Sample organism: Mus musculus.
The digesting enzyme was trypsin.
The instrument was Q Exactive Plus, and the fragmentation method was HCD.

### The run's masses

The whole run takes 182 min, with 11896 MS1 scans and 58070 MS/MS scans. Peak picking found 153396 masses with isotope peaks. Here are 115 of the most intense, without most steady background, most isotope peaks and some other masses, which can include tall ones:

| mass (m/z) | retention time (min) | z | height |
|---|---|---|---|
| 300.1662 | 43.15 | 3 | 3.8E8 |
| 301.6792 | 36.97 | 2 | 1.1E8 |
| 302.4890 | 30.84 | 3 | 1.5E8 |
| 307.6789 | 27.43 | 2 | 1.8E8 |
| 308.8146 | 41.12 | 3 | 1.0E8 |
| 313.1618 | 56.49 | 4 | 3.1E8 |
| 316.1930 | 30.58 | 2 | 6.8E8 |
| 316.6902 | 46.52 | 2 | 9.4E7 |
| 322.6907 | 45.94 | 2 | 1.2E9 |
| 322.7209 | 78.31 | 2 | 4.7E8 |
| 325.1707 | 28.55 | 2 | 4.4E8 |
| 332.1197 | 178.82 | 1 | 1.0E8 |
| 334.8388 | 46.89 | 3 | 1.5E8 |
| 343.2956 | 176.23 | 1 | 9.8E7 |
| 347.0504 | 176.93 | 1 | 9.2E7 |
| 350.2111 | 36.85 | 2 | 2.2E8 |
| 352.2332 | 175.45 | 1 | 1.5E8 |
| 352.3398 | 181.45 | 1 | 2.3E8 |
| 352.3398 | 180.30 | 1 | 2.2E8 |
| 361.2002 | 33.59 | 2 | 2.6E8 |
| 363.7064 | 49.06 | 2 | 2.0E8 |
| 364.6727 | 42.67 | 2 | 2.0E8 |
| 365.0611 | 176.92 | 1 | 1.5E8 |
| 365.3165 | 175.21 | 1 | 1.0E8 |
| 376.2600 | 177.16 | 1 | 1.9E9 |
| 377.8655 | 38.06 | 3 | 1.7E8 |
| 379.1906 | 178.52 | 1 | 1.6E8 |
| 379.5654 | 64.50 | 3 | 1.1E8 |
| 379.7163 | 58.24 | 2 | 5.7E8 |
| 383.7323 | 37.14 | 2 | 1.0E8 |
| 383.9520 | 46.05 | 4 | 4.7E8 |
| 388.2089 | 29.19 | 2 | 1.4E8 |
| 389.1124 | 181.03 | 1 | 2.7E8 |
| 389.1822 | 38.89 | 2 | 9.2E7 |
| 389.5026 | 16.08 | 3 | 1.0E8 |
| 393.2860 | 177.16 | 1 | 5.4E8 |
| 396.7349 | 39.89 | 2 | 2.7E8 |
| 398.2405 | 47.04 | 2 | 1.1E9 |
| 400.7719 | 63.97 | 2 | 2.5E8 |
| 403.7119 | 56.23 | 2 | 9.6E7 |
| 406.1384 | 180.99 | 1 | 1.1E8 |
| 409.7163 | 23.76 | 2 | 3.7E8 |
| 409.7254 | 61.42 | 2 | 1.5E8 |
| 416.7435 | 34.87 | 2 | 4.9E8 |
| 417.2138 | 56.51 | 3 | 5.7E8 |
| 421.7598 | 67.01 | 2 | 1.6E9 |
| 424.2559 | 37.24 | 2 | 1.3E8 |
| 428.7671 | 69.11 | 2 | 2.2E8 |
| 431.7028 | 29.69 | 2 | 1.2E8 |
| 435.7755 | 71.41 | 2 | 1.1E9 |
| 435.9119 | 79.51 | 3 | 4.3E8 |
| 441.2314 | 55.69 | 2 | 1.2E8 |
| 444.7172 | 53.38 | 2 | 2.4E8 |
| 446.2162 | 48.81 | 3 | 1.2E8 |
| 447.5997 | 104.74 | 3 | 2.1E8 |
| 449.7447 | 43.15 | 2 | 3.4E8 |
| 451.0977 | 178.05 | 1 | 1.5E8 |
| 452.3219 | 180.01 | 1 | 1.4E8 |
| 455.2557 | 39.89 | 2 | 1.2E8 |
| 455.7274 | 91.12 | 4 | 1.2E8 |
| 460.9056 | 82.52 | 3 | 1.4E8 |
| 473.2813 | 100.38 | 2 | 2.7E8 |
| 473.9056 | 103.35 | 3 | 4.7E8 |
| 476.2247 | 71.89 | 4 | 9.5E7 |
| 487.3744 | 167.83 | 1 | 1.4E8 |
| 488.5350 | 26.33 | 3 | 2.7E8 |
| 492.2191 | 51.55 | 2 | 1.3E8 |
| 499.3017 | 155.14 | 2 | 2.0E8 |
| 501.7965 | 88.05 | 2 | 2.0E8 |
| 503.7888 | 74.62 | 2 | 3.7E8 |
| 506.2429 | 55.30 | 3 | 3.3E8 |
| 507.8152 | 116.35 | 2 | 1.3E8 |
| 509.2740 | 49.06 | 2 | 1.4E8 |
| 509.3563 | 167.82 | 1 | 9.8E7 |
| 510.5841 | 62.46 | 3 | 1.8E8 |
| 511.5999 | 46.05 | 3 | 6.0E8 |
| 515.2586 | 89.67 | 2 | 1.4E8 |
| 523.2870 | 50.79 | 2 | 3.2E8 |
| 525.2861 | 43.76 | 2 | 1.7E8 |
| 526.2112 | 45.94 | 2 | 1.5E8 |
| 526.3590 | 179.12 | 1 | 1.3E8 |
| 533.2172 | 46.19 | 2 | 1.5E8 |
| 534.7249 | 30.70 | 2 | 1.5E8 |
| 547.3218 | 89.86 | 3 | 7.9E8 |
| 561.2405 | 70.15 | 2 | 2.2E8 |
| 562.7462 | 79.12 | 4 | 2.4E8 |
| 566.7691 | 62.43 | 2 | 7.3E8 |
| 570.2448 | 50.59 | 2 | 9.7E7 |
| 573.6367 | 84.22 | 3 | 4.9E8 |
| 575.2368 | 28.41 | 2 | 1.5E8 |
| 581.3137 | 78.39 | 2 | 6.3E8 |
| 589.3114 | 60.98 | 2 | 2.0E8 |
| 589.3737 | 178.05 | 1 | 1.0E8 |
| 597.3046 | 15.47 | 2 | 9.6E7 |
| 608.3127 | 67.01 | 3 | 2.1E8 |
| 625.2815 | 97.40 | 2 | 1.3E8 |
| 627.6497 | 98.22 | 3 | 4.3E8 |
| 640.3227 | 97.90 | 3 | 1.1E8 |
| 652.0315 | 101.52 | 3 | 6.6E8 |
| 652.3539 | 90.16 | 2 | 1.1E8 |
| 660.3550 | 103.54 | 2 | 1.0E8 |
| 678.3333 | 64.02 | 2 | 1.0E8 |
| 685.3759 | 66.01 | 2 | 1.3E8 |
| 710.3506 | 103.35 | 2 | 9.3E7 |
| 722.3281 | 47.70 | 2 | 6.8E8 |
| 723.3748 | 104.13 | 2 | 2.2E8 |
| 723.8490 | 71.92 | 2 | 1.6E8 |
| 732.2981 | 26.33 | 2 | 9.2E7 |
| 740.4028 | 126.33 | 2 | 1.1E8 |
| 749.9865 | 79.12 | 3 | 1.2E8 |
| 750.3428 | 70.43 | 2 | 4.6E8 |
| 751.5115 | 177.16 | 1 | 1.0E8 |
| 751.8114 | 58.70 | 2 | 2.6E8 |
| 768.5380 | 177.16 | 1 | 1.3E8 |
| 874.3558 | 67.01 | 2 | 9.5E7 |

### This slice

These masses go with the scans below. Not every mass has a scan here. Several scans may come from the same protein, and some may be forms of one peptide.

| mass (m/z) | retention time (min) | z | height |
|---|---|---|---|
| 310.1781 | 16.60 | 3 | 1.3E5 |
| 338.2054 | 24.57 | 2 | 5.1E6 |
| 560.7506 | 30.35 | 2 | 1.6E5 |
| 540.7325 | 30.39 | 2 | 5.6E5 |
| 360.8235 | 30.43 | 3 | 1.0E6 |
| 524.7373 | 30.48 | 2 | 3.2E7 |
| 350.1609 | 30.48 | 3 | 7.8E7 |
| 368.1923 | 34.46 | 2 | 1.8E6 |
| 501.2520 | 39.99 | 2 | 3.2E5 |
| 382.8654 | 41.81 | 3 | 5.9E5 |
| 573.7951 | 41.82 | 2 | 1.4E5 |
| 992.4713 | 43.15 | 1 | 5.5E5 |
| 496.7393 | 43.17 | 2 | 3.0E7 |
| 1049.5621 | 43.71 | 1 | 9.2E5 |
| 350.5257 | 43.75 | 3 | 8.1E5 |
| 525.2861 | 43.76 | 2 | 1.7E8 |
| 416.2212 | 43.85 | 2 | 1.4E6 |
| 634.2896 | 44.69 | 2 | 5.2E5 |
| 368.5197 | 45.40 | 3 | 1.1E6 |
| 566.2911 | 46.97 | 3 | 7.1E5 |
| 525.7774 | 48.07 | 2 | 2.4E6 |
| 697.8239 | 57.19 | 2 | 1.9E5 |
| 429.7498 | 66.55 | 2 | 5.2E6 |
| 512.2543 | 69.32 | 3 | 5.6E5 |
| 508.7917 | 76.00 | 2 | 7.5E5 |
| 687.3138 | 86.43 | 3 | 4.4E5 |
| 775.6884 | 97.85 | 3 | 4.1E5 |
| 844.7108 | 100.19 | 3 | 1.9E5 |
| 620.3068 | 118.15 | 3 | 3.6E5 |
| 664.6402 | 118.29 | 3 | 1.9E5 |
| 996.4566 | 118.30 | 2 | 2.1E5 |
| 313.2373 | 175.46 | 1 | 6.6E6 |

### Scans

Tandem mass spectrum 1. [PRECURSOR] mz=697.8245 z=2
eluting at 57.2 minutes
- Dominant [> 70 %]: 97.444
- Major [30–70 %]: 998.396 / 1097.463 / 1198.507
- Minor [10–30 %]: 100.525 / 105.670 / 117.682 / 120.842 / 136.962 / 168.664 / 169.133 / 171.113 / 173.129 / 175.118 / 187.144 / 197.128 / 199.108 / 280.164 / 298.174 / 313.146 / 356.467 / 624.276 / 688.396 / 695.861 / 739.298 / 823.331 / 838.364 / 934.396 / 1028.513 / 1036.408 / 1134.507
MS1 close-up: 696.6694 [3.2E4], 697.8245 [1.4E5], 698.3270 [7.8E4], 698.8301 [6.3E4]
Potential peptides:
* VPTVC[+57.0215]VDM[+15.9949]STNR, 99%
From: Serine/threonine-protein kinase A-Raf (Araf, P04627)
Fragment ions: {"998.396": "y8+", "1097.463": "y9+", "1198.507": "y10+", "169.133": "a2+", "199.108": "internal PT", "298.174": "b3+", "739.298": "y6+", "197.128": "b2+", "934.396": "y8-CH4SO+", "624.276": "y5+", "280.164": "b3-H2O+", "1134.507": "y10-CH4SO+", "838.364": "y7+", "171.113": "internal PT-CO", "175.118": "y1+"}

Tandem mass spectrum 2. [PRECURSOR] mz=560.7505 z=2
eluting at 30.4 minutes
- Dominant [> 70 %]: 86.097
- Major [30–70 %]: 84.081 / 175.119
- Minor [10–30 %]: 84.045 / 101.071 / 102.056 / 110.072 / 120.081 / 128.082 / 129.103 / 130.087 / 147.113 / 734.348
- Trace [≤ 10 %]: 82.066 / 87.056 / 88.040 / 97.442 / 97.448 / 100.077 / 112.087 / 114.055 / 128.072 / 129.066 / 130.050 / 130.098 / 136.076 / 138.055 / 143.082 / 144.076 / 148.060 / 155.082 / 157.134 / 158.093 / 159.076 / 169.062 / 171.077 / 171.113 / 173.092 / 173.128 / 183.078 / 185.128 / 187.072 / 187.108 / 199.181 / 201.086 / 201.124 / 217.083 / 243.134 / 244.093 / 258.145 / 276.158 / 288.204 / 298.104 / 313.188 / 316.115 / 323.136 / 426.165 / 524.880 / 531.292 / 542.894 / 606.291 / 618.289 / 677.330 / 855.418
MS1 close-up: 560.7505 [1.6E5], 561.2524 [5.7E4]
Potential peptides:
* EGEAGAAMQEK, 99%
From: Testis-specific Y-encoded-like protein 4 (Tspyl4, Q8VD63)
Fragment ions: {"84.081": "imm. K-NH3", "129.103": "y1-H2O+", "102.056": "a1+", "84.045": "imm. E-H2O", "147.113": "y1+", "101.071": "imm. Q", "130.087": "y1-NH3+", "734.348": "y7+", "298.104": "b3-H2O+", "169.062": "b2-H2O+", "258.145": "y2-H2O+", "606.291": "y5+", "187.072": "b2+", "426.165": "b5-H2O+", "316.115": "b3+", "677.330": "y6+", "159.076": "a2+", "276.158": "y2+"}

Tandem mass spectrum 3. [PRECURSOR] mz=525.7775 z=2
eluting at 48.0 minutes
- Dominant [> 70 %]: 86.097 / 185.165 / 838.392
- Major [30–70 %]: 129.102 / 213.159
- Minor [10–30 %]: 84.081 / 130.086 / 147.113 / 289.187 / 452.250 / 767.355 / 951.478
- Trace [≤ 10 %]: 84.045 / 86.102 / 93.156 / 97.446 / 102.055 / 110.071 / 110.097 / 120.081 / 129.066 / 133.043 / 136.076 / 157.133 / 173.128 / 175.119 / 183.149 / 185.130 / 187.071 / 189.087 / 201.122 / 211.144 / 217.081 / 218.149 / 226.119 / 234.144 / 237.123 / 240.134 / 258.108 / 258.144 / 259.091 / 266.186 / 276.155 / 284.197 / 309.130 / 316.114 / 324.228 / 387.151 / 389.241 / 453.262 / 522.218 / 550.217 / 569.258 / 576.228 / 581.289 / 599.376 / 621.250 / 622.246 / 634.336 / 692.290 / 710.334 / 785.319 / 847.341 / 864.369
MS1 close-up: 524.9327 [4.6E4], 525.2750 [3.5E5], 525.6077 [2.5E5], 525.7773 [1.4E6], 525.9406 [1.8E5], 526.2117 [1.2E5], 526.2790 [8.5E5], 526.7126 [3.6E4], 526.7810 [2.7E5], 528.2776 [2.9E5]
Potential peptides:
* VLAGQ[+0.9840]EYAAK, 99%
From: Calcium/calmodulin-dependent protein kinase type II subunit alpha (Camk2a, P11798)
Fragment ions: {"185.165": "a2+", "86.097": "imm. L/I", "838.392": "y8+", "213.159": "b2+", "129.102": "y1-H2O+", "84.081": "imm. K-NH3", "767.355": "y7+", "147.113": "y1+", "130.086": "y1-NH3+", "289.187": "y3+", "452.250": "y4+", "951.478": "y9+", "84.045": "imm. E-H2O", "102.055": "imm. E", "581.289": "y5+", "157.133": "internal LA-CO", "218.149": "y2+", "185.130": "internal LA", "266.186": "b3-H2O+", "136.076": "imm. Y", "387.151": "internal AGQ[+0.9840]E", "316.114": "internal GQ[+0.9840]E", "129.066": "internal AG", "710.334": "y6+", "284.197": "b3+", "258.108": "internal AGQ[+0.9840]", "187.071": "internal GQ[+0.9840]", "201.122": "y2-NH3+", "259.091": "internal Q[+0.9840]E"}

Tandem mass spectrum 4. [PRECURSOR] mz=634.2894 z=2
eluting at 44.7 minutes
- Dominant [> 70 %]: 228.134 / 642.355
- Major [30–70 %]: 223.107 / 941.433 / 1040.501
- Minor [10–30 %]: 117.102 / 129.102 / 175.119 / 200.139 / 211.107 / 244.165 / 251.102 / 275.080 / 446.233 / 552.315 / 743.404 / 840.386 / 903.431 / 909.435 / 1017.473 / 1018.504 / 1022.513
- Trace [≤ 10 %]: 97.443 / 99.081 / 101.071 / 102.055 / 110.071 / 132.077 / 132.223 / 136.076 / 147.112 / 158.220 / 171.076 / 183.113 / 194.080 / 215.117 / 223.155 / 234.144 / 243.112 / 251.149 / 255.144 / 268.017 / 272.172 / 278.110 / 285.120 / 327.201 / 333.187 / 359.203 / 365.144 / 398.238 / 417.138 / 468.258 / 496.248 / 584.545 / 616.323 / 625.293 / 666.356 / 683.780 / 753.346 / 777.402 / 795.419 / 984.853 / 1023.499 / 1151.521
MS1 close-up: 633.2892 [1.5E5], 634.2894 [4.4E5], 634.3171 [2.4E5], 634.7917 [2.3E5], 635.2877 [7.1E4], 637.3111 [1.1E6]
Potential peptides:
* SYNC[+57.0215]TPVSSPR, 99%
From: Regulatory-associated protein of mTOR (Rptor, Q8K4Q0)
Fragment ions: {"642.355": "y6+", "223.107": "a2+", "743.404": "y7+", "1017.473": "y9+", "903.431": "y8+", "446.233": "y4+", "175.119": "y1+", "251.102": "b2+", "272.172": "y2+", "136.076": "imm. Y", "365.144": "b3+", "359.203": "y3+", "255.144": "y2-NH3+"}
Looks chimeric with: VQVTSQEYSAR, 2+, precursor 634.32. Ions: b2+ 228.134, b3+ 327.201, y3+ 333.187, y4+ 496.248, y5+ 625.293, y6+ 753.346, y7+ 840.386, y8+ 941.433, y9+ 1040.501

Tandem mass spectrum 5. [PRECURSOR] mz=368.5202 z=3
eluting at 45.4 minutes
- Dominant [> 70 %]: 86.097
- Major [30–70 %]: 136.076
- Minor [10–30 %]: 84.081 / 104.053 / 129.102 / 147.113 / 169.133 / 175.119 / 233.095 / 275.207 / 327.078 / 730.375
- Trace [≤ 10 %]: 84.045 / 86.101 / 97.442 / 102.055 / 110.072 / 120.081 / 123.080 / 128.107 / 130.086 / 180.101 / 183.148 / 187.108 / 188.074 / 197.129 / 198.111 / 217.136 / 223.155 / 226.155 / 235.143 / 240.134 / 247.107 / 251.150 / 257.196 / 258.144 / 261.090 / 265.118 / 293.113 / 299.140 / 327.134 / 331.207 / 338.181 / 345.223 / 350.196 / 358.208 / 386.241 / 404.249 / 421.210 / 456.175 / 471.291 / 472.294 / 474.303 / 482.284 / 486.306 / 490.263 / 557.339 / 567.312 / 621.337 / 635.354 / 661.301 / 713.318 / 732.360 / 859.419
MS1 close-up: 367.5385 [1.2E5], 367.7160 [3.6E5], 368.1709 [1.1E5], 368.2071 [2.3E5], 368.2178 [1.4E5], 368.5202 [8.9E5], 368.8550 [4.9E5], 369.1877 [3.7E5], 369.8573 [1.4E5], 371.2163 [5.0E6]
Potential peptides:
* IMEYYEKK, 99%
From: V-type proton ATPase subunit E 1 (Atp6v1e1, P50518)
Fragment ions: {"86.097": "imm. L/I", "136.076": "imm. Y", "104.053": "imm. M", "129.102": "y1-H2O+", "84.081": "imm. K-NH3", "233.095": "internal ME-CO", "730.375": "y5+", "275.207": "y2+", "147.113": "y1+", "261.090": "internal ME", "859.419": "y6+", "240.134": "internal EK-H2O", "217.136": "a2+", "567.312": "y4+", "130.086": "y1-NH3+", "102.055": "imm. E", "293.113": "internal EY", "84.045": "imm. E-H2O", "421.210": "y6-H2O++", "299.140": "internal YY-CO", "386.241": "y3-H2O+", "265.118": "internal EY-CO", "404.249": "y3+", "258.144": "internal EK", "456.175": "internal EYY", "327.134": "internal YY", "257.196": "y2-H2O+"}

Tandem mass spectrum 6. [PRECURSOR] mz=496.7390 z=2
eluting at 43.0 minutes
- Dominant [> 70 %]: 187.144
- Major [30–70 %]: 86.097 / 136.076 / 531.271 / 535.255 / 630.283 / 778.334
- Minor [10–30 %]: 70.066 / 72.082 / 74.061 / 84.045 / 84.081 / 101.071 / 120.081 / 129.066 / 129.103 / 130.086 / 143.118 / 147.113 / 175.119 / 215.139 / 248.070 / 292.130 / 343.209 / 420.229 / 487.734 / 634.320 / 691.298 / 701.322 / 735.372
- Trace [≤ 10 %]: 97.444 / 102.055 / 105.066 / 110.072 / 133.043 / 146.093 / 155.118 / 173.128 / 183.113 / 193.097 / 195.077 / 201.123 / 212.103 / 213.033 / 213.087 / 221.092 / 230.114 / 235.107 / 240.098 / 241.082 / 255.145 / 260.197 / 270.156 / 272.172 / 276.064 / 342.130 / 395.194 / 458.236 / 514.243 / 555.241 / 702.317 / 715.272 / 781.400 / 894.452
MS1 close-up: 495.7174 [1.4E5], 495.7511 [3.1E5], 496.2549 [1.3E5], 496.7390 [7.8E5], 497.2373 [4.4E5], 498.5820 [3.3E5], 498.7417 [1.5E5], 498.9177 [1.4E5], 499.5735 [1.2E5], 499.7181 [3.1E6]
Potential peptides:
* QETVDC[+57.0215]LK, 99%
From: Calcium/calmodulin-dependent protein kinase type II subunit alpha (Camk2a, P11798) (or a close relative)
Fragment ions: {"86.097": "imm. L/I", "535.255": "y4+", "129.103": "y1-H2O+", "72.082": "imm. V", "101.071": "a1+", "735.372": "y6+", "74.061": "imm. T", "147.113": "y1+", "84.081": "imm. K-NH3", "84.045": "imm. E-H2O", "487.734": "precursor-H2O++", "634.320": "y5+", "130.086": "y1-NH3+", "420.229": "y3+", "240.098": "b2-H2O+", "133.043": "imm. C(cam)", "555.241": "b5-H2O+", "241.082": "b2-NH3+", "102.055": "imm. E", "715.272": "b6-H2O+", "230.114": "a2+", "260.197": "y2+", "342.130": "b3-NH3+"}

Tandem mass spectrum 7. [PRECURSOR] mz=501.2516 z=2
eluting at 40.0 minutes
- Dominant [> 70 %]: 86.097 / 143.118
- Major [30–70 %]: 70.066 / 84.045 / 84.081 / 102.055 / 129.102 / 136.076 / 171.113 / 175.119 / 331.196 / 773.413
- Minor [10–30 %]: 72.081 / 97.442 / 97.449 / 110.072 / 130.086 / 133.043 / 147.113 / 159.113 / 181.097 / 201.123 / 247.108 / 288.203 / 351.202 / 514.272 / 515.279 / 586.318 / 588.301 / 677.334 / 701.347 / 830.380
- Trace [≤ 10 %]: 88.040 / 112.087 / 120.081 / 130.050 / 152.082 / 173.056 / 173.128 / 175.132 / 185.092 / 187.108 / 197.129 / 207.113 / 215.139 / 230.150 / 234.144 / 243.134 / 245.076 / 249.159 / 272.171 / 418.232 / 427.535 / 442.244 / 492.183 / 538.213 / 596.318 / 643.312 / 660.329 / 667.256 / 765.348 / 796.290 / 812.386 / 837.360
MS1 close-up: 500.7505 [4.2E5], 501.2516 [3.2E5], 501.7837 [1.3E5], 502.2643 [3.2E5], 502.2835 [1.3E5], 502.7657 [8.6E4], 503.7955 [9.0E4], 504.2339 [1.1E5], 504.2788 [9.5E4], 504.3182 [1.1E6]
Potential peptides:
* GLEDAPSPSK at M+1, 99%
From: Testis-specific Y-encoded-like protein 4 (Tspyl4, Q8VD63)
Fragment ions: {"86.097": "imm. L/I", "143.118": "a2+", "129.102": "y1-H2O+", "102.055": "imm. E", "84.081": "imm. K-NH3", "70.066": "imm. P", "331.196": "y3+", "84.045": "imm. E-H2O", "171.113": "b2+", "515.279": "y5+", "147.113": "y1+", "586.318": "y6+", "701.347": "y7+", "830.380": "y8+", "130.086": "y1-NH3+", "812.386": "y8-H2O+", "88.040": "imm. D", "234.144": "y2+", "418.232": "y4+"}

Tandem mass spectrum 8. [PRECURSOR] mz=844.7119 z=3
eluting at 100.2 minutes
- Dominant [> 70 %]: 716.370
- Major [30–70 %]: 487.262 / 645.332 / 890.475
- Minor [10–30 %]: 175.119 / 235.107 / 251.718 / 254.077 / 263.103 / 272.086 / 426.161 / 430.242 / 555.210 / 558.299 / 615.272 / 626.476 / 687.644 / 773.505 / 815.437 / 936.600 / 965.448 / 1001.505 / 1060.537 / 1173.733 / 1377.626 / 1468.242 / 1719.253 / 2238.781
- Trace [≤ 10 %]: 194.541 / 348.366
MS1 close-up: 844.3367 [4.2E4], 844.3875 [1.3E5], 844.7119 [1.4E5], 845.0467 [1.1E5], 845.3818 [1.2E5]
Potential peptides:
* DSSLTEMSASSMSSAGSTVASAGPSAR, 90%
From: Serine/threonine-protein kinase MARK1 (Mark1, Q8VHJ5)
Fragment ions: {"716.370": "y8+", "487.262": "y5+", "645.332": "y7+", "815.437": "y9+", "430.242": "y4+", "1060.537": "y12+", "272.086": "b3-H2O+", "558.299": "y6+", "175.119": "y1+"}

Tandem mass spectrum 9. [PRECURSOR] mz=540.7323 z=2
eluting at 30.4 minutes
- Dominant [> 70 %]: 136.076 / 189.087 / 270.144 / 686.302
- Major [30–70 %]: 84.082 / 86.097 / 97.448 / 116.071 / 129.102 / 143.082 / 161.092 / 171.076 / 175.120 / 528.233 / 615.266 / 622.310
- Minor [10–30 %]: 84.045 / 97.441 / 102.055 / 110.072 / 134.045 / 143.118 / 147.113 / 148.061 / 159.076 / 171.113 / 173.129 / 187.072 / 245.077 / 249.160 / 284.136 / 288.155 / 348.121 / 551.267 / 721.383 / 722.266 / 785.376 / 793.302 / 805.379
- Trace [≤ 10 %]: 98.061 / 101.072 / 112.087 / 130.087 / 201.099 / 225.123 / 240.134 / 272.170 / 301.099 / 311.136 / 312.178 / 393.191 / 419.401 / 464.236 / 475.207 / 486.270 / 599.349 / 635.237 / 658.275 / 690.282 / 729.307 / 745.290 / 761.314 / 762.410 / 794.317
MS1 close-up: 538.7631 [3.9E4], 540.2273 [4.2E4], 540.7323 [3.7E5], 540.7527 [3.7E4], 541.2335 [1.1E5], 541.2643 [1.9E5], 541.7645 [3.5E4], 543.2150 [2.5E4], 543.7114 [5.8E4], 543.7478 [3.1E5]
Potential peptides:
* STVASC[+57.0215]M[+31.9898]HR, 90%
From: Calcium/calmodulin-dependent protein kinase type II subunit alpha (Camk2a, P11798)
Fragment ions: {"270.144": "b3-H2O+", "189.087": "b2+", "175.120": "y1+", "161.092": "a2+", "171.076": "b2-H2O+", "288.155": "b3+", "110.072": "imm. H", "793.302": "y6+", "722.266": "y5+", "112.087": "imm. R-NH3", "635.237": "y4+", "312.178": "y2+", "475.207": "y3+"}

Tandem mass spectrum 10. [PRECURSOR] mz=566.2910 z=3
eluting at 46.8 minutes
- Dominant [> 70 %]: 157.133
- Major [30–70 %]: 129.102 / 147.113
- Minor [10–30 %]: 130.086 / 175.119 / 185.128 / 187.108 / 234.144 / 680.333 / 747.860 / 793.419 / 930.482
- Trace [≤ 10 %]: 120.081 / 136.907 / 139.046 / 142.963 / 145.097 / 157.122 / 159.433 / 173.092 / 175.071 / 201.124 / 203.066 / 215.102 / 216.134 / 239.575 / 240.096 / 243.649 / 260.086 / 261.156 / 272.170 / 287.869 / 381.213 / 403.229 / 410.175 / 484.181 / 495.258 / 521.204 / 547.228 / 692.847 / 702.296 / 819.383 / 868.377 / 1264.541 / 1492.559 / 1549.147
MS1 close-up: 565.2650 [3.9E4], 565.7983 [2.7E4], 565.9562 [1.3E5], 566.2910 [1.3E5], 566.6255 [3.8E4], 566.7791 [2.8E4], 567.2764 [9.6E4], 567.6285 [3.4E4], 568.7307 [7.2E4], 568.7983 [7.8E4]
Potential peptides: unknown

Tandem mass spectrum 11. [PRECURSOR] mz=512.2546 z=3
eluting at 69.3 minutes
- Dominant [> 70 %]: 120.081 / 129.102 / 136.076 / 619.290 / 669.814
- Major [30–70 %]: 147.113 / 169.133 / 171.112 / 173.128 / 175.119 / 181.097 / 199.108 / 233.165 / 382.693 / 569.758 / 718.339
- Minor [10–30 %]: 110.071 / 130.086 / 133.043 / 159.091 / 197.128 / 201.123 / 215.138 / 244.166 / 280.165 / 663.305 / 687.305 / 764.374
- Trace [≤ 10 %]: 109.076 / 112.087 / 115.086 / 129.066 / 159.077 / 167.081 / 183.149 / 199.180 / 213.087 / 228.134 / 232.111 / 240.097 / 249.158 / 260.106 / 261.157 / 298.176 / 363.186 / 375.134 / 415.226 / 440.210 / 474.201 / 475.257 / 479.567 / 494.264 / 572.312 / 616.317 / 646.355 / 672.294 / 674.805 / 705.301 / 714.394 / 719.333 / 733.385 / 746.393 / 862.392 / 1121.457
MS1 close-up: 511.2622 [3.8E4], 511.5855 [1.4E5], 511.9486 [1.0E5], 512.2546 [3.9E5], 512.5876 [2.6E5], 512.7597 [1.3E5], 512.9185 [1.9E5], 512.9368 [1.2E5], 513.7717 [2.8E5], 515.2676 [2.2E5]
Compared with scan 1, the neutral mass is about 140.11 Da heavier. Recurring here: that scan's b2+, b3+ and y1+. Moved by the same mass: scan 1's y5+ to 764.374 (y6+ here).
Potential peptides:
* VPTVC[+57.0215]VDMSTNRR, 99%
From: Serine/threonine-protein kinase A-Raf (Araf, P04627)
Fragment ions: {"669.814": "y11++", "619.290": "y10++", "175.119": "y1+", "169.133": "a2+", "569.758": "y9++", "718.339": "y12++", "382.693": "y6++", "197.128": "b2+", "764.374": "y6+", "133.043": "imm. C(cam)", "280.165": "b3-H2O+", "616.317": "y5-NH3+", "862.392": "y7-NH3+", "375.134": "internal C[+57.0215]VD", "112.087": "imm. R-NH3", "440.210": "y7++", "298.176": "b3+", "474.201": "internal VC[+57.0215]VD"}

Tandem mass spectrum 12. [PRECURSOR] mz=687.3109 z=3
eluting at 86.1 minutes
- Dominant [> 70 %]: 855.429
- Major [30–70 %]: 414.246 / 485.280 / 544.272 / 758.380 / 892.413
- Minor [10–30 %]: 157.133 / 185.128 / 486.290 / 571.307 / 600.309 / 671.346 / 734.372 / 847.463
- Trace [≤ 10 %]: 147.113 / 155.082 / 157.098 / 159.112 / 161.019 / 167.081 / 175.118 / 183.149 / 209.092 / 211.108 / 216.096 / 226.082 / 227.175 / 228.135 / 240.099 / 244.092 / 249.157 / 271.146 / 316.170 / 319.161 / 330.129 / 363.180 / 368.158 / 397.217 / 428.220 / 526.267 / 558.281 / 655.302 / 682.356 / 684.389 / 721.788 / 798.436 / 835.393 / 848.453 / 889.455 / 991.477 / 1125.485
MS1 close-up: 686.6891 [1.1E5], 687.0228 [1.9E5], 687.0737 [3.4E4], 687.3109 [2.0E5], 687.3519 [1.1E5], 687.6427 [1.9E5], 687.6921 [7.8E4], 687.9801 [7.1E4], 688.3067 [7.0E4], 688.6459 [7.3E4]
Potential peptides:
* ALMMESGTTM[+15.9949]VGYQPQGDK, 50%
* ALMM[+15.9949]ESGTTMVGYQPQGDK, 35%
Too few site-determining ions to place the modification firmly.
From: Glutamate decarboxylase 1 (Gad1, P48318)
Fragment ions (first sequence): {"544.272": "y5+", "892.413": "y8+", "157.133": "a2+", "185.128": "b2+", "991.477": "y9+", "147.113": "y1+", "319.161": "y3+", "316.170": "b3+", "835.393": "y7+", "526.267": "y5-H2O+", "655.302": "y6-NH3+"}

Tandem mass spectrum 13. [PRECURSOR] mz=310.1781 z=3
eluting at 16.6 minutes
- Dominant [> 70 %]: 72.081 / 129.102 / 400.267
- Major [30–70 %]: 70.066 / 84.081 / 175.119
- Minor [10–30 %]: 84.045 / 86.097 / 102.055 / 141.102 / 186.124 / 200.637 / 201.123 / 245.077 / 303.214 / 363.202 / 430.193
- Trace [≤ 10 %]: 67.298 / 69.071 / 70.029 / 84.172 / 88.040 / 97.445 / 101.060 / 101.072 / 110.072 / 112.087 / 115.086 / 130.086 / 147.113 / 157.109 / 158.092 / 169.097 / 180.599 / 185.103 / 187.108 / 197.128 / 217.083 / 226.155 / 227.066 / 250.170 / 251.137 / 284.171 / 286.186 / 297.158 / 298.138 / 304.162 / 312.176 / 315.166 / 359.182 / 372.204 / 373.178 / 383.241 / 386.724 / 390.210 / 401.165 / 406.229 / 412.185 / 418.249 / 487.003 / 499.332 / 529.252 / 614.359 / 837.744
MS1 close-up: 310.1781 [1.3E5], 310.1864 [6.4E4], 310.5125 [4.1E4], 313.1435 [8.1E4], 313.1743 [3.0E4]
Potential peptides:
* GKEDVPKR, 99%
From: Ankyrin-2 (Ank2, Q8C8R3)
Fragment ions: {"72.081": "imm. V", "400.267": "y3+", "84.081": "imm. K-NH3", "175.119": "y1+", "70.066": "imm. P", "430.193": "b4+", "303.214": "y2+", "84.045": "imm. E-H2O", "200.637": "y3++", "245.077": "internal ED", "363.202": "y6-H2O++", "186.124": "b2+", "102.055": "imm. E", "227.066": "internal ED-H2O", "169.097": "b2-NH3+", "112.087": "imm. R-NH3", "250.170": "y4++", "499.332": "y4+", "88.040": "imm. D", "297.158": "b3-H2O+", "372.204": "y6++", "383.241": "y3-NH3+", "226.155": "internal PK", "412.185": "b4-H2O+", "197.128": "internal VP", "298.138": "b3-NH3+", "315.166": "b3+", "614.359": "y5+", "158.092": "y1-NH3+", "286.186": "y2-NH3+", "217.083": "internal ED-CO", "157.109": "y1-H2O+"}

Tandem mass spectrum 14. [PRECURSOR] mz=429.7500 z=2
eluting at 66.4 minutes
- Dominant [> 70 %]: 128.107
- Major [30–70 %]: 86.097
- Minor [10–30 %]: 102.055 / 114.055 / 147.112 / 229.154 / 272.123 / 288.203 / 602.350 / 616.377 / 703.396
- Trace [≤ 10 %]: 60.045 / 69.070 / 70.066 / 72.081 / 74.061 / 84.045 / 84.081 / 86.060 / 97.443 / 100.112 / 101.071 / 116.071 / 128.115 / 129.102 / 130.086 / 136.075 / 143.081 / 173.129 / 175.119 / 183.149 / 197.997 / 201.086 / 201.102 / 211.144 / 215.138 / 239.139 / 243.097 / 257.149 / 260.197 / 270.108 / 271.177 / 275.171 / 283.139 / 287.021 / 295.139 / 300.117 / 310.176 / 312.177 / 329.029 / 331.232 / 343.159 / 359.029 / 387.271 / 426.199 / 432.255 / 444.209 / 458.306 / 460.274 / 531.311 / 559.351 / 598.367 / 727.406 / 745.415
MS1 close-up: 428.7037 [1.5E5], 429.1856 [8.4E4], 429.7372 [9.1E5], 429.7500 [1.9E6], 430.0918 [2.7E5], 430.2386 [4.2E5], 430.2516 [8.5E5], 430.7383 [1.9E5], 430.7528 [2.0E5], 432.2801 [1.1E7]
Potential peptides:
* [+42.0106]-ITAAEALK, 85%
From: Calcium/calmodulin-dependent protein kinase type II subunit alpha (Camk2a, P11798)
Fragment ions: {"128.107": "a1+", "86.097": "imm. L/I", "602.350": "y6+", "102.055": "imm. E", "703.396": "y7+", "229.154": "a2+", "147.112": "y1+", "272.123": "internal AAE", "343.159": "internal AAEA", "331.232": "y3+", "531.311": "y5+", "129.102": "y1-H2O+", "260.197": "y2+", "239.139": "b2-H2O+", "84.045": "imm. E-H2O", "84.081": "imm. K-NH3", "257.149": "b2+", "460.274": "y4+", "130.086": "y1-NH3+", "74.061": "imm. T", "143.081": "internal AA", "201.086": "internal AE", "310.176": "b3-H2O+"}

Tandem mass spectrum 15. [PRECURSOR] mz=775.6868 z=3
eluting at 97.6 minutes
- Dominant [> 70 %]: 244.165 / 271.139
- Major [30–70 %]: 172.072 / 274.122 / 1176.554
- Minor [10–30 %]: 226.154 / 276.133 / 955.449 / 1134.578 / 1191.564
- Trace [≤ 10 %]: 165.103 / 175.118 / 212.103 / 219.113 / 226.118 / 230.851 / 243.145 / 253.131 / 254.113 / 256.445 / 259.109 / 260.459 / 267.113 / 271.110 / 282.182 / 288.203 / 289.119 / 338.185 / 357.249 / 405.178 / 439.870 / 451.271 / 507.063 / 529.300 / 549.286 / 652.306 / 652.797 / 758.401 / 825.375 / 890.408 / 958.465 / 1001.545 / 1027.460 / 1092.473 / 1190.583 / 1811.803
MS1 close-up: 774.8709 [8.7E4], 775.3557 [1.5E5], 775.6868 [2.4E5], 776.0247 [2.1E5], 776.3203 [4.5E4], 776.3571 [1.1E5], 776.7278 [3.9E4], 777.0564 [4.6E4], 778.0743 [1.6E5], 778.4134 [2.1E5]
Potential peptides: unknown

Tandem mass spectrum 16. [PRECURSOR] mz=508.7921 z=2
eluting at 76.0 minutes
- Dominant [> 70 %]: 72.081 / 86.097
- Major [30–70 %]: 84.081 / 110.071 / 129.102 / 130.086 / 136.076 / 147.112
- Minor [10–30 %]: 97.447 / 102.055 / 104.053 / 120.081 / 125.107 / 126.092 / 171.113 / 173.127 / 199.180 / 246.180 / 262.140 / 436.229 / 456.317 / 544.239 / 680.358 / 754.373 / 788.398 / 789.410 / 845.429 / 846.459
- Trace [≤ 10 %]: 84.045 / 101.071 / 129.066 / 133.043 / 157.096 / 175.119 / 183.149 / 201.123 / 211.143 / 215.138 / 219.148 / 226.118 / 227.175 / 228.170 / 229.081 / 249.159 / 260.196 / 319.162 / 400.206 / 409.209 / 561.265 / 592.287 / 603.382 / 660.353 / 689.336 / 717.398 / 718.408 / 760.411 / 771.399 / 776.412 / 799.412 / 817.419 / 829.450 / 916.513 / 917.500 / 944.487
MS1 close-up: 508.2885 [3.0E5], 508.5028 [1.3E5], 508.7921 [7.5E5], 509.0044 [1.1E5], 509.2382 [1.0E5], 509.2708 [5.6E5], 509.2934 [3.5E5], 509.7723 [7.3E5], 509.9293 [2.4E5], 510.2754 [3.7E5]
Potential peptides:
* [+42.0106]-KQDFPLVK, 90%
From: V-type proton ATPase subunit E 1 (Atp6v1e1, P50518)
Fragment ions: {"72.081": "imm. V", "86.097": "imm. L/I", "84.081": "imm. K-NH3", "147.112": "y1+", "129.102": "y1-H2O+", "130.086": "y1-NH3+", "120.081": "imm. F", "456.317": "y4+", "246.180": "y2+", "846.459": "y7+", "171.113": "b1+", "754.373": "b6-NH3+", "544.239": "b4-NH3+", "603.382": "y5+", "561.265": "b4+", "718.408": "y6+", "84.045": "imm. Q-NH3", "101.071": "imm. Q", "771.399": "b6+", "829.450": "y7-NH3+", "211.143": "internal PL", "183.149": "internal PL-CO", "228.170": "y2-H2O+"}

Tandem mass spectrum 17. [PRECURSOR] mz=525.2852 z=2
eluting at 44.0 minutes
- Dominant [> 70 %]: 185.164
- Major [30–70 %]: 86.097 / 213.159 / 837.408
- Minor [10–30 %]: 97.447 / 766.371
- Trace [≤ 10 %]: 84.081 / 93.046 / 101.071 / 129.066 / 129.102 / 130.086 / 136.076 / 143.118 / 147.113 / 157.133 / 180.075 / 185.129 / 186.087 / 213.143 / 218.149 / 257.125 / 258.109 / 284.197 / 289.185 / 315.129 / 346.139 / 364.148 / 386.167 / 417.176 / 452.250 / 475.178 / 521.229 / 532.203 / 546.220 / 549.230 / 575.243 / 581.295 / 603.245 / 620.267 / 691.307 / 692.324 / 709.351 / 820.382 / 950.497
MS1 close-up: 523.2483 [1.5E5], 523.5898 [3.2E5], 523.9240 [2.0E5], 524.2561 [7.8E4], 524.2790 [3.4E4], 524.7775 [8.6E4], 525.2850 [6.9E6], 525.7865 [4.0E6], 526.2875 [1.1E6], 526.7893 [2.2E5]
Against scan 3, this peptide measures about 0.98 Da lighter. Shared peaks include scan 3's b2+, b3+, y1+, y2+, y3+, y4+ and y5+. Moved by the same mass: that scan's y6+ to 709.351, y7+ to 766.371, y8+ to 837.408, y9+ to 950.497.
Potential peptides:
* VLAGQEYAAK, 99%
From: Calcium/calmodulin-dependent protein kinase type II subunit alpha (Camk2a, P11798)
Fragment ions: {"185.164": "a2+", "837.408": "y8+", "86.097": "imm. L/I", "213.159": "b2+", "766.371": "y7+", "452.250": "y4+", "289.185": "y3+", "950.497": "y9+", "581.295": "y5+", "147.113": "y1+", "129.102": "y1-H2O+", "386.167": "internal AGQE", "185.129": "internal LA", "218.149": "y2+", "157.133": "internal LA-CO", "692.324": "y6-NH3+", "101.071": "imm. Q", "709.351": "y6+", "130.086": "y1-NH3+", "84.081": "imm. K-NH3", "129.066": "internal AG", "257.125": "internal AGQ", "258.109": "internal QE", "364.148": "internal EYA", "186.087": "internal GQ", "820.382": "y8-NH3+", "315.129": "internal GQE", "284.197": "b3+", "346.139": "internal EYA-H2O", "136.076": "imm. Y"}

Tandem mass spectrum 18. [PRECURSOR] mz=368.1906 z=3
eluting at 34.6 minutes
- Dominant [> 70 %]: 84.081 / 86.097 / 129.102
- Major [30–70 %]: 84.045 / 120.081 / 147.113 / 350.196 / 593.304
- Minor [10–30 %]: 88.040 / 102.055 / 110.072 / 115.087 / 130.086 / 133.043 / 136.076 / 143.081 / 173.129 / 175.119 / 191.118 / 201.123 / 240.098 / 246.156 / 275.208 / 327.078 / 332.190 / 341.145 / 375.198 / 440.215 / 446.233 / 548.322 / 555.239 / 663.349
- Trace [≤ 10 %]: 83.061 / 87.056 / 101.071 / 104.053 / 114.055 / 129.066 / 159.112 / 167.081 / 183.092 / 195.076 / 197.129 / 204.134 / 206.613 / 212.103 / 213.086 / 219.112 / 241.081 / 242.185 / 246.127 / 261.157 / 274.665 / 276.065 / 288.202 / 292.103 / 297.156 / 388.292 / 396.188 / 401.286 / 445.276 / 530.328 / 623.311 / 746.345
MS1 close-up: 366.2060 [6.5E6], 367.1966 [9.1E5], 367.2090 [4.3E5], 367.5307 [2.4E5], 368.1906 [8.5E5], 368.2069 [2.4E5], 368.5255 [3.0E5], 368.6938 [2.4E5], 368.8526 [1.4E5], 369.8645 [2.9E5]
Potential peptides:
* QET[-18.0106]VDC[+57.0215]LKK, 80%
* QE[-18.0106]TVDC[+57.0215]LKK, 5%
Too few site-determining ions to place the modification firmly.
From: Calcium/calmodulin-dependent protein kinase type II subunit alpha (Camk2a, P11798) (or a close relative)
Fragment ions (first sequence): {"86.097": "imm. L/I", "84.081": "imm. K-NH3", "129.102": "y1-H2O+", "84.045": "imm. E-H2O", "147.113": "y1+", "130.086": "y1-NH3+", "341.145": "b3+", "88.040": "imm. D", "663.349": "y5+", "555.239": "b5+", "133.043": "imm. C(cam)", "102.055": "imm. E", "240.098": "b2-H2O+", "275.208": "y2+", "440.215": "b4+", "548.322": "y4+", "388.292": "y3+", "101.071": "a1+", "241.081": "b2-NH3+", "274.665": "y4++"}

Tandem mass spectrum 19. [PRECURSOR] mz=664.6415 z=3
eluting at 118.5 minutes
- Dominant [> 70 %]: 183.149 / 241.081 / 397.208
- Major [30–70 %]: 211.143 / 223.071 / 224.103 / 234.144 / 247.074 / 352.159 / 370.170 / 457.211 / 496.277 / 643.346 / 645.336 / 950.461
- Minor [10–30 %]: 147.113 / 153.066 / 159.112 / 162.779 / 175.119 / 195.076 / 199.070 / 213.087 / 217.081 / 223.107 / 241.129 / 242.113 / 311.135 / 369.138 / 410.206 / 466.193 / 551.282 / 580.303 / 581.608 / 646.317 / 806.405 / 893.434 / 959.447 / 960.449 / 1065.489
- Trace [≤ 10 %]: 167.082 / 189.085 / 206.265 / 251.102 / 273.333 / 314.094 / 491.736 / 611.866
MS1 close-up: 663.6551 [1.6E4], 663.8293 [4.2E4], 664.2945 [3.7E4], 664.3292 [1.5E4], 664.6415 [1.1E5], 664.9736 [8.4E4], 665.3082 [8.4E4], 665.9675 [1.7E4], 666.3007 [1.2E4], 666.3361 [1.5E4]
Potential peptides:
* [+26.0157]-NTQPIMDTDGSYFVYSK, 90%
From: Ig gamma-1 chain C region, membrane-bound form (Ighg1, P01869) (or a close relative)
Fragment ions: {"397.208": "y3+", "183.149": "internal PI-CO", "370.170": "b3+", "643.346": "y5+", "234.144": "y2+", "496.277": "y4+", "950.461": "y8+", "211.143": "internal PI", "247.074": "internal MD", "457.211": "internal PIMD", "224.103": "b2-H2O+", "352.159": "b3-H2O+", "1065.489": "y9+", "147.113": "y1+", "806.405": "y6+", "580.303": "b5+", "217.081": "internal DT", "199.070": "internal DT-H2O", "223.107": "internal SY-CO", "242.113": "b2+", "893.434": "y7+", "410.206": "internal YFV", "251.102": "internal SY", "189.085": "internal DT-CO"}

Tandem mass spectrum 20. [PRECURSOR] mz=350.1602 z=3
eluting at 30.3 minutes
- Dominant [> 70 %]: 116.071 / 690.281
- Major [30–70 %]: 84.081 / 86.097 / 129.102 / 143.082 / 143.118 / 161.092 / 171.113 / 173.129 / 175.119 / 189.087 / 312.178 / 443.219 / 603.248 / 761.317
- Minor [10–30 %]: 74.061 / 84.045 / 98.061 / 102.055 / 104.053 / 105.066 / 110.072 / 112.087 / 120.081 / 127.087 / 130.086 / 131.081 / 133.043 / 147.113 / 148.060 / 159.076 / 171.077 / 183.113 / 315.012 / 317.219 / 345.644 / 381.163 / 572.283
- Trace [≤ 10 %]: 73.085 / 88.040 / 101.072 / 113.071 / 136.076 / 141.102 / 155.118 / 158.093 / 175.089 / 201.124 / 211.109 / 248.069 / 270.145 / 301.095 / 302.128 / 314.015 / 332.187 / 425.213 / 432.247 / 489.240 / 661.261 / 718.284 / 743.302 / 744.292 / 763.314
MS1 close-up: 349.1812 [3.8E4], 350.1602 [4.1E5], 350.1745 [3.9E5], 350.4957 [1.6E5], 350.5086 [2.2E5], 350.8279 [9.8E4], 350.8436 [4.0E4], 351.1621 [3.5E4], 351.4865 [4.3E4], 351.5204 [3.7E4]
Relative to scan 9, this peptide measures about 31.99 Da lighter. Recurring here: scan 9's b2+, y1+ and y2+. Moved by the same mass: that scan's y3+ to 443.219, y4+ to 603.248, y5+ to 690.281, y6+ to 761.317.
Potential peptides:
* STVASC[+57.0215]MHR, 99%
From: Calcium/calmodulin-dependent protein kinase type II subunit alpha (Camk2a, P11798)
Fragment ions: {"690.281": "y5+", "175.119": "y1+", "161.092": "a2+", "761.317": "y6+", "443.219": "y3+", "603.248": "y4+", "189.087": "b2+", "312.178": "y2+", "110.072": "imm. H", "381.163": "y6++", "345.644": "y5++", "171.077": "b2-H2O+", "133.043": "imm. C(cam)", "74.061": "imm. T", "104.053": "imm. M", "112.087": "imm. R-NH3", "302.128": "y4++", "270.145": "b3-H2O+", "744.292": "y6-NH3+", "743.302": "y6-H2O+", "158.093": "y1-NH3+"}

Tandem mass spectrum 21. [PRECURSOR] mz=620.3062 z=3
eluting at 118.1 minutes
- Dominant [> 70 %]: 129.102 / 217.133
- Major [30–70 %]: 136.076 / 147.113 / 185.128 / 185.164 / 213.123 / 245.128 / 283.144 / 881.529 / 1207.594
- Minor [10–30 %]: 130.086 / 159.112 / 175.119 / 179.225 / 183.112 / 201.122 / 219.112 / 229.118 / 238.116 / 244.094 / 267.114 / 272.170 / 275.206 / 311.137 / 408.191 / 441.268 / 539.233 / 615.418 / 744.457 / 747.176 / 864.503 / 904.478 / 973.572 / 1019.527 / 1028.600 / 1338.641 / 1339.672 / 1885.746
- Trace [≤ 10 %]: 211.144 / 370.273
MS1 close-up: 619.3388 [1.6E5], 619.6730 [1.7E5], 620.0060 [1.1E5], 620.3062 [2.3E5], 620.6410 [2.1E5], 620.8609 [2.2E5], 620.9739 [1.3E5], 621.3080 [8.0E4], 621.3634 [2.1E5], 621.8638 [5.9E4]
Potential peptides:
* IPFYMSTDC[+57.0215]ENLLKK, 99%
From: Serine/threonine-protein kinase MARK1 (Mark1, Q8VHJ5) (or a close relative)
Fragment ions: {"129.102": "y1-H2O+", "147.113": "y1+", "1207.594": "y10+", "136.076": "imm. Y", "130.086": "y1-NH3+", "408.191": "internal PFY", "1338.641": "y11+", "904.478": "y7+", "1019.527": "y8+", "539.233": "internal PFYM", "275.206": "y2+", "744.457": "y6+", "615.418": "y5+", "211.144": "b2+"}

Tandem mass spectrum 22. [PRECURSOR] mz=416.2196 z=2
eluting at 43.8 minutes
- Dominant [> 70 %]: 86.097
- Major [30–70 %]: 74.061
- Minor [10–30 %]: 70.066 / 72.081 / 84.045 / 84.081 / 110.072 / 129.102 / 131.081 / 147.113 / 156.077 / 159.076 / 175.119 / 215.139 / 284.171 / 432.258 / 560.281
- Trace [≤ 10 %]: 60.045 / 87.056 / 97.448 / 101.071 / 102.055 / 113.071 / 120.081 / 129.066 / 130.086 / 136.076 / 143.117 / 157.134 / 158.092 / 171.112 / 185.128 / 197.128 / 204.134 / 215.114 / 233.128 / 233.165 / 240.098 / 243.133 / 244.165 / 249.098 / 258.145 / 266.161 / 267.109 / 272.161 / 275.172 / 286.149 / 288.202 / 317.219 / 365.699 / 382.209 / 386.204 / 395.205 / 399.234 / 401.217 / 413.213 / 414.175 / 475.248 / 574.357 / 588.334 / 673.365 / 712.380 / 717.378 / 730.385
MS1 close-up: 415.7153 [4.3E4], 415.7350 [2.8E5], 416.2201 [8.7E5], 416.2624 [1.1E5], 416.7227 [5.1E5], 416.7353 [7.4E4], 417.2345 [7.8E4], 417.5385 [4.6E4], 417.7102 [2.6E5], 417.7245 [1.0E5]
Potential peptides:
* TGLFEHK, 99%
From: Ankyrin-2 (Ank2, Q8C8R3)
Fragment ions: {"86.097": "imm. L/I", "74.061": "a1+", "560.281": "y4+", "159.076": "b2+", "284.171": "y2+", "110.072": "imm. H", "129.102": "y1-H2O+", "84.081": "imm. K-NH3", "131.081": "a2+", "84.045": "imm. E-H2O", "147.113": "y1+", "120.081": "imm. F", "730.385": "y6+", "266.161": "y2-H2O+", "143.117": "internal GL-CO", "673.365": "y5+", "130.086": "y1-NH3+", "102.055": "imm. E", "413.213": "y3+", "414.175": "internal FEH", "395.205": "y3-H2O+", "267.109": "internal EH", "365.699": "y6++", "171.112": "internal GL", "401.217": "b4-H2O+", "249.098": "internal EH-H2O", "272.161": "b3+", "244.165": "a3+", "712.380": "y6-H2O+"}

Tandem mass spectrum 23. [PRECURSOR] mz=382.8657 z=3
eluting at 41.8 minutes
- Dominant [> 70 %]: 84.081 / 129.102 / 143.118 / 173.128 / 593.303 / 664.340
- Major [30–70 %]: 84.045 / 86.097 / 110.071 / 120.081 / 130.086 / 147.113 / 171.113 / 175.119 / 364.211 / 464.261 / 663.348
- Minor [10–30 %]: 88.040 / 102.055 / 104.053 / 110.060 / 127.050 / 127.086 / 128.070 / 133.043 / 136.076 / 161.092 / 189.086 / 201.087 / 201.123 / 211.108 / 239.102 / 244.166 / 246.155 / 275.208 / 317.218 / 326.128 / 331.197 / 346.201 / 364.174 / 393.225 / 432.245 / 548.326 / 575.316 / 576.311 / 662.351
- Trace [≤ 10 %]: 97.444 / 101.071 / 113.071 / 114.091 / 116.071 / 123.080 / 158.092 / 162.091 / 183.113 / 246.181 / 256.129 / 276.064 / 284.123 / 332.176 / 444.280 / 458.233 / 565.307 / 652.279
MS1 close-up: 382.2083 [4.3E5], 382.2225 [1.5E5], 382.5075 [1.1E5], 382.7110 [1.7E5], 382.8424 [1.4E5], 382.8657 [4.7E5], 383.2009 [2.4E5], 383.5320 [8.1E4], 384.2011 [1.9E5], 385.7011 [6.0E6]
Potential peptides:
* [+26.0157]-QETVDC[+57.0215]LKK, 85%
From: Calcium/calmodulin-dependent protein kinase type II subunit alpha (Camk2a, P11798) (or a close relative)
Fragment ions: {"129.102": "y1-H2O+", "84.081": "imm. K-NH3", "147.113": "y1+", "86.097": "imm. L/I", "663.348": "y5+", "130.086": "y1-NH3+", "84.045": "imm. E-H2O", "102.055": "imm. E", "88.040": "imm. D", "548.326": "y4+", "133.043": "imm. C(cam)", "275.208": "y2+", "127.086": "a1+", "101.071": "imm. Q", "256.129": "a2+", "332.176": "y5++", "284.123": "b2+"}

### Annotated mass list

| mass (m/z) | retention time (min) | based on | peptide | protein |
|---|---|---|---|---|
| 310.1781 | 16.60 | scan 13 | GKEDVPKR | Ank2 |
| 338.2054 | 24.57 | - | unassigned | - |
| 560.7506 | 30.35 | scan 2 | EGEAGAAMQEK | Tspyl4 |
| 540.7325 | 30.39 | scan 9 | STVASC[+57.0215]M[+31.9898]HR | Camk2a |
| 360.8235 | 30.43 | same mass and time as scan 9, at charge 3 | STVASC[+57.0215]M[+31.9898]HR | Camk2a |
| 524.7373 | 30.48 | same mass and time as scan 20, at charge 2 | STVASC[+57.0215]MHR | Camk2a |
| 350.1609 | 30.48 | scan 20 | STVASC[+57.0215]MHR | Camk2a |
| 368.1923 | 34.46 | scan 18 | QET[-18.0106]VDC[+57.0215]LKK (site uncertain) | Camk2a (or a close relative) |
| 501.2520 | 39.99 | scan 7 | GLEDAPSPSK at M+1 | Tspyl4 |
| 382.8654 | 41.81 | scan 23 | [+26.0157]-QETVDC[+57.0215]LKK | Camk2a (or a close relative) |
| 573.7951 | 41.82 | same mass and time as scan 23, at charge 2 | [+26.0157]-QETVDC[+57.0215]LKK | Camk2a (or a close relative) |
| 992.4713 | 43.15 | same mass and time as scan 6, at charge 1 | QETVDC[+57.0215]LK | Camk2a (or a close relative) |
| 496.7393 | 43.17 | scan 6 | QETVDC[+57.0215]LK | Camk2a (or a close relative) |
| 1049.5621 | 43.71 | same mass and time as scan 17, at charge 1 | VLAGQEYAAK | Camk2a |
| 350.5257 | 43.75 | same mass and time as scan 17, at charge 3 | VLAGQEYAAK | Camk2a |
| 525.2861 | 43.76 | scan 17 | VLAGQEYAAK | Camk2a |
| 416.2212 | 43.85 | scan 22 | TGLFEHK | Ank2 |
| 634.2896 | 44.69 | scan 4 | SYNC[+57.0215]TPVSSPR | Rptor |
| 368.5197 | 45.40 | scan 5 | IMEYYEKK | Atp6v1e1 |
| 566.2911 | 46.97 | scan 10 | unassigned | - |
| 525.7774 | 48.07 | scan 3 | VLAGQ[+0.9840]EYAAK | Camk2a |
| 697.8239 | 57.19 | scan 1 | VPTVC[+57.0215]VDM[+15.9949]STNR | Araf |
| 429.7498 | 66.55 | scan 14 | [+42.0106]-ITAAEALK | Camk2a |
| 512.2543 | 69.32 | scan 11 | VPTVC[+57.0215]VDMSTNRR | Araf |
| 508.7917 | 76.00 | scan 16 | [+42.0106]-KQDFPLVK | Atp6v1e1 |
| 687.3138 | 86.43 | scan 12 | ALMMESGTTM[+15.9949]VGYQPQGDK (site uncertain) | Gad1 |
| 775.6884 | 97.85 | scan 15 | unassigned | - |
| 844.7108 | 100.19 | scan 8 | DSSLTEMSASSMSSAGSTVASAGPSAR | Mark1 |
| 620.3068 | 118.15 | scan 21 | IPFYMSTDC[+57.0215]ENLLKK | Mark1 (or a close relative) |
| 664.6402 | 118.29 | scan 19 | [+26.0157]-NTQPIMDTDGSYFVYSK | Ighg1 (or a close relative) |
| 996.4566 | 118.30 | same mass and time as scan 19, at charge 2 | [+26.0157]-NTQPIMDTDGSYFVYSK | Ighg1 (or a close relative) |
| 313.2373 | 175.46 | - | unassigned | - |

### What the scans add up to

- Scans 1 and 11: 2 peptides of Serine/threonine-protein kinase A-Raf (Araf, P04627). These scans cover residues 140-152 of its 604 residues.
- Scans 2 and 7: 2 peptides of Testis-specific Y-encoded-like protein 4 (Tspyl4, Q8VD63). These scans cover residues 81-90 and 159-169 of its 406 residues.
- Scans 3, 6, 9, 14, 17, 18, 20 and 23: 5 peptides of Calcium/calmodulin-dependent protein kinase type II subunit alpha (Camk2a, P11798). These scans cover residues 33-42, 260-267 and 275-292 of its 478 residues. 2 of the peptides could also come from a close relative.
- Scans 5 and 16: 2 peptides of V-type proton ATPase subunit E 1 (Atp6v1e1, P50518). These scans cover residues 53-60 and 138-145 of its 226 residues.
- Scans 8 and 21: 2 peptides of Serine/threonine-protein kinase MARK1 (Mark1, Q8VHJ5). These scans cover residues 276-290 and 522-548 of its 795 residues. 1 of the peptides could also come from a close relative.
- Scans 13 and 22: 2 peptides of Ankyrin-2 (Ank2, Q8C8R3). These scans cover residues 1760-1767 and 1968-1974 of its 3898 residues.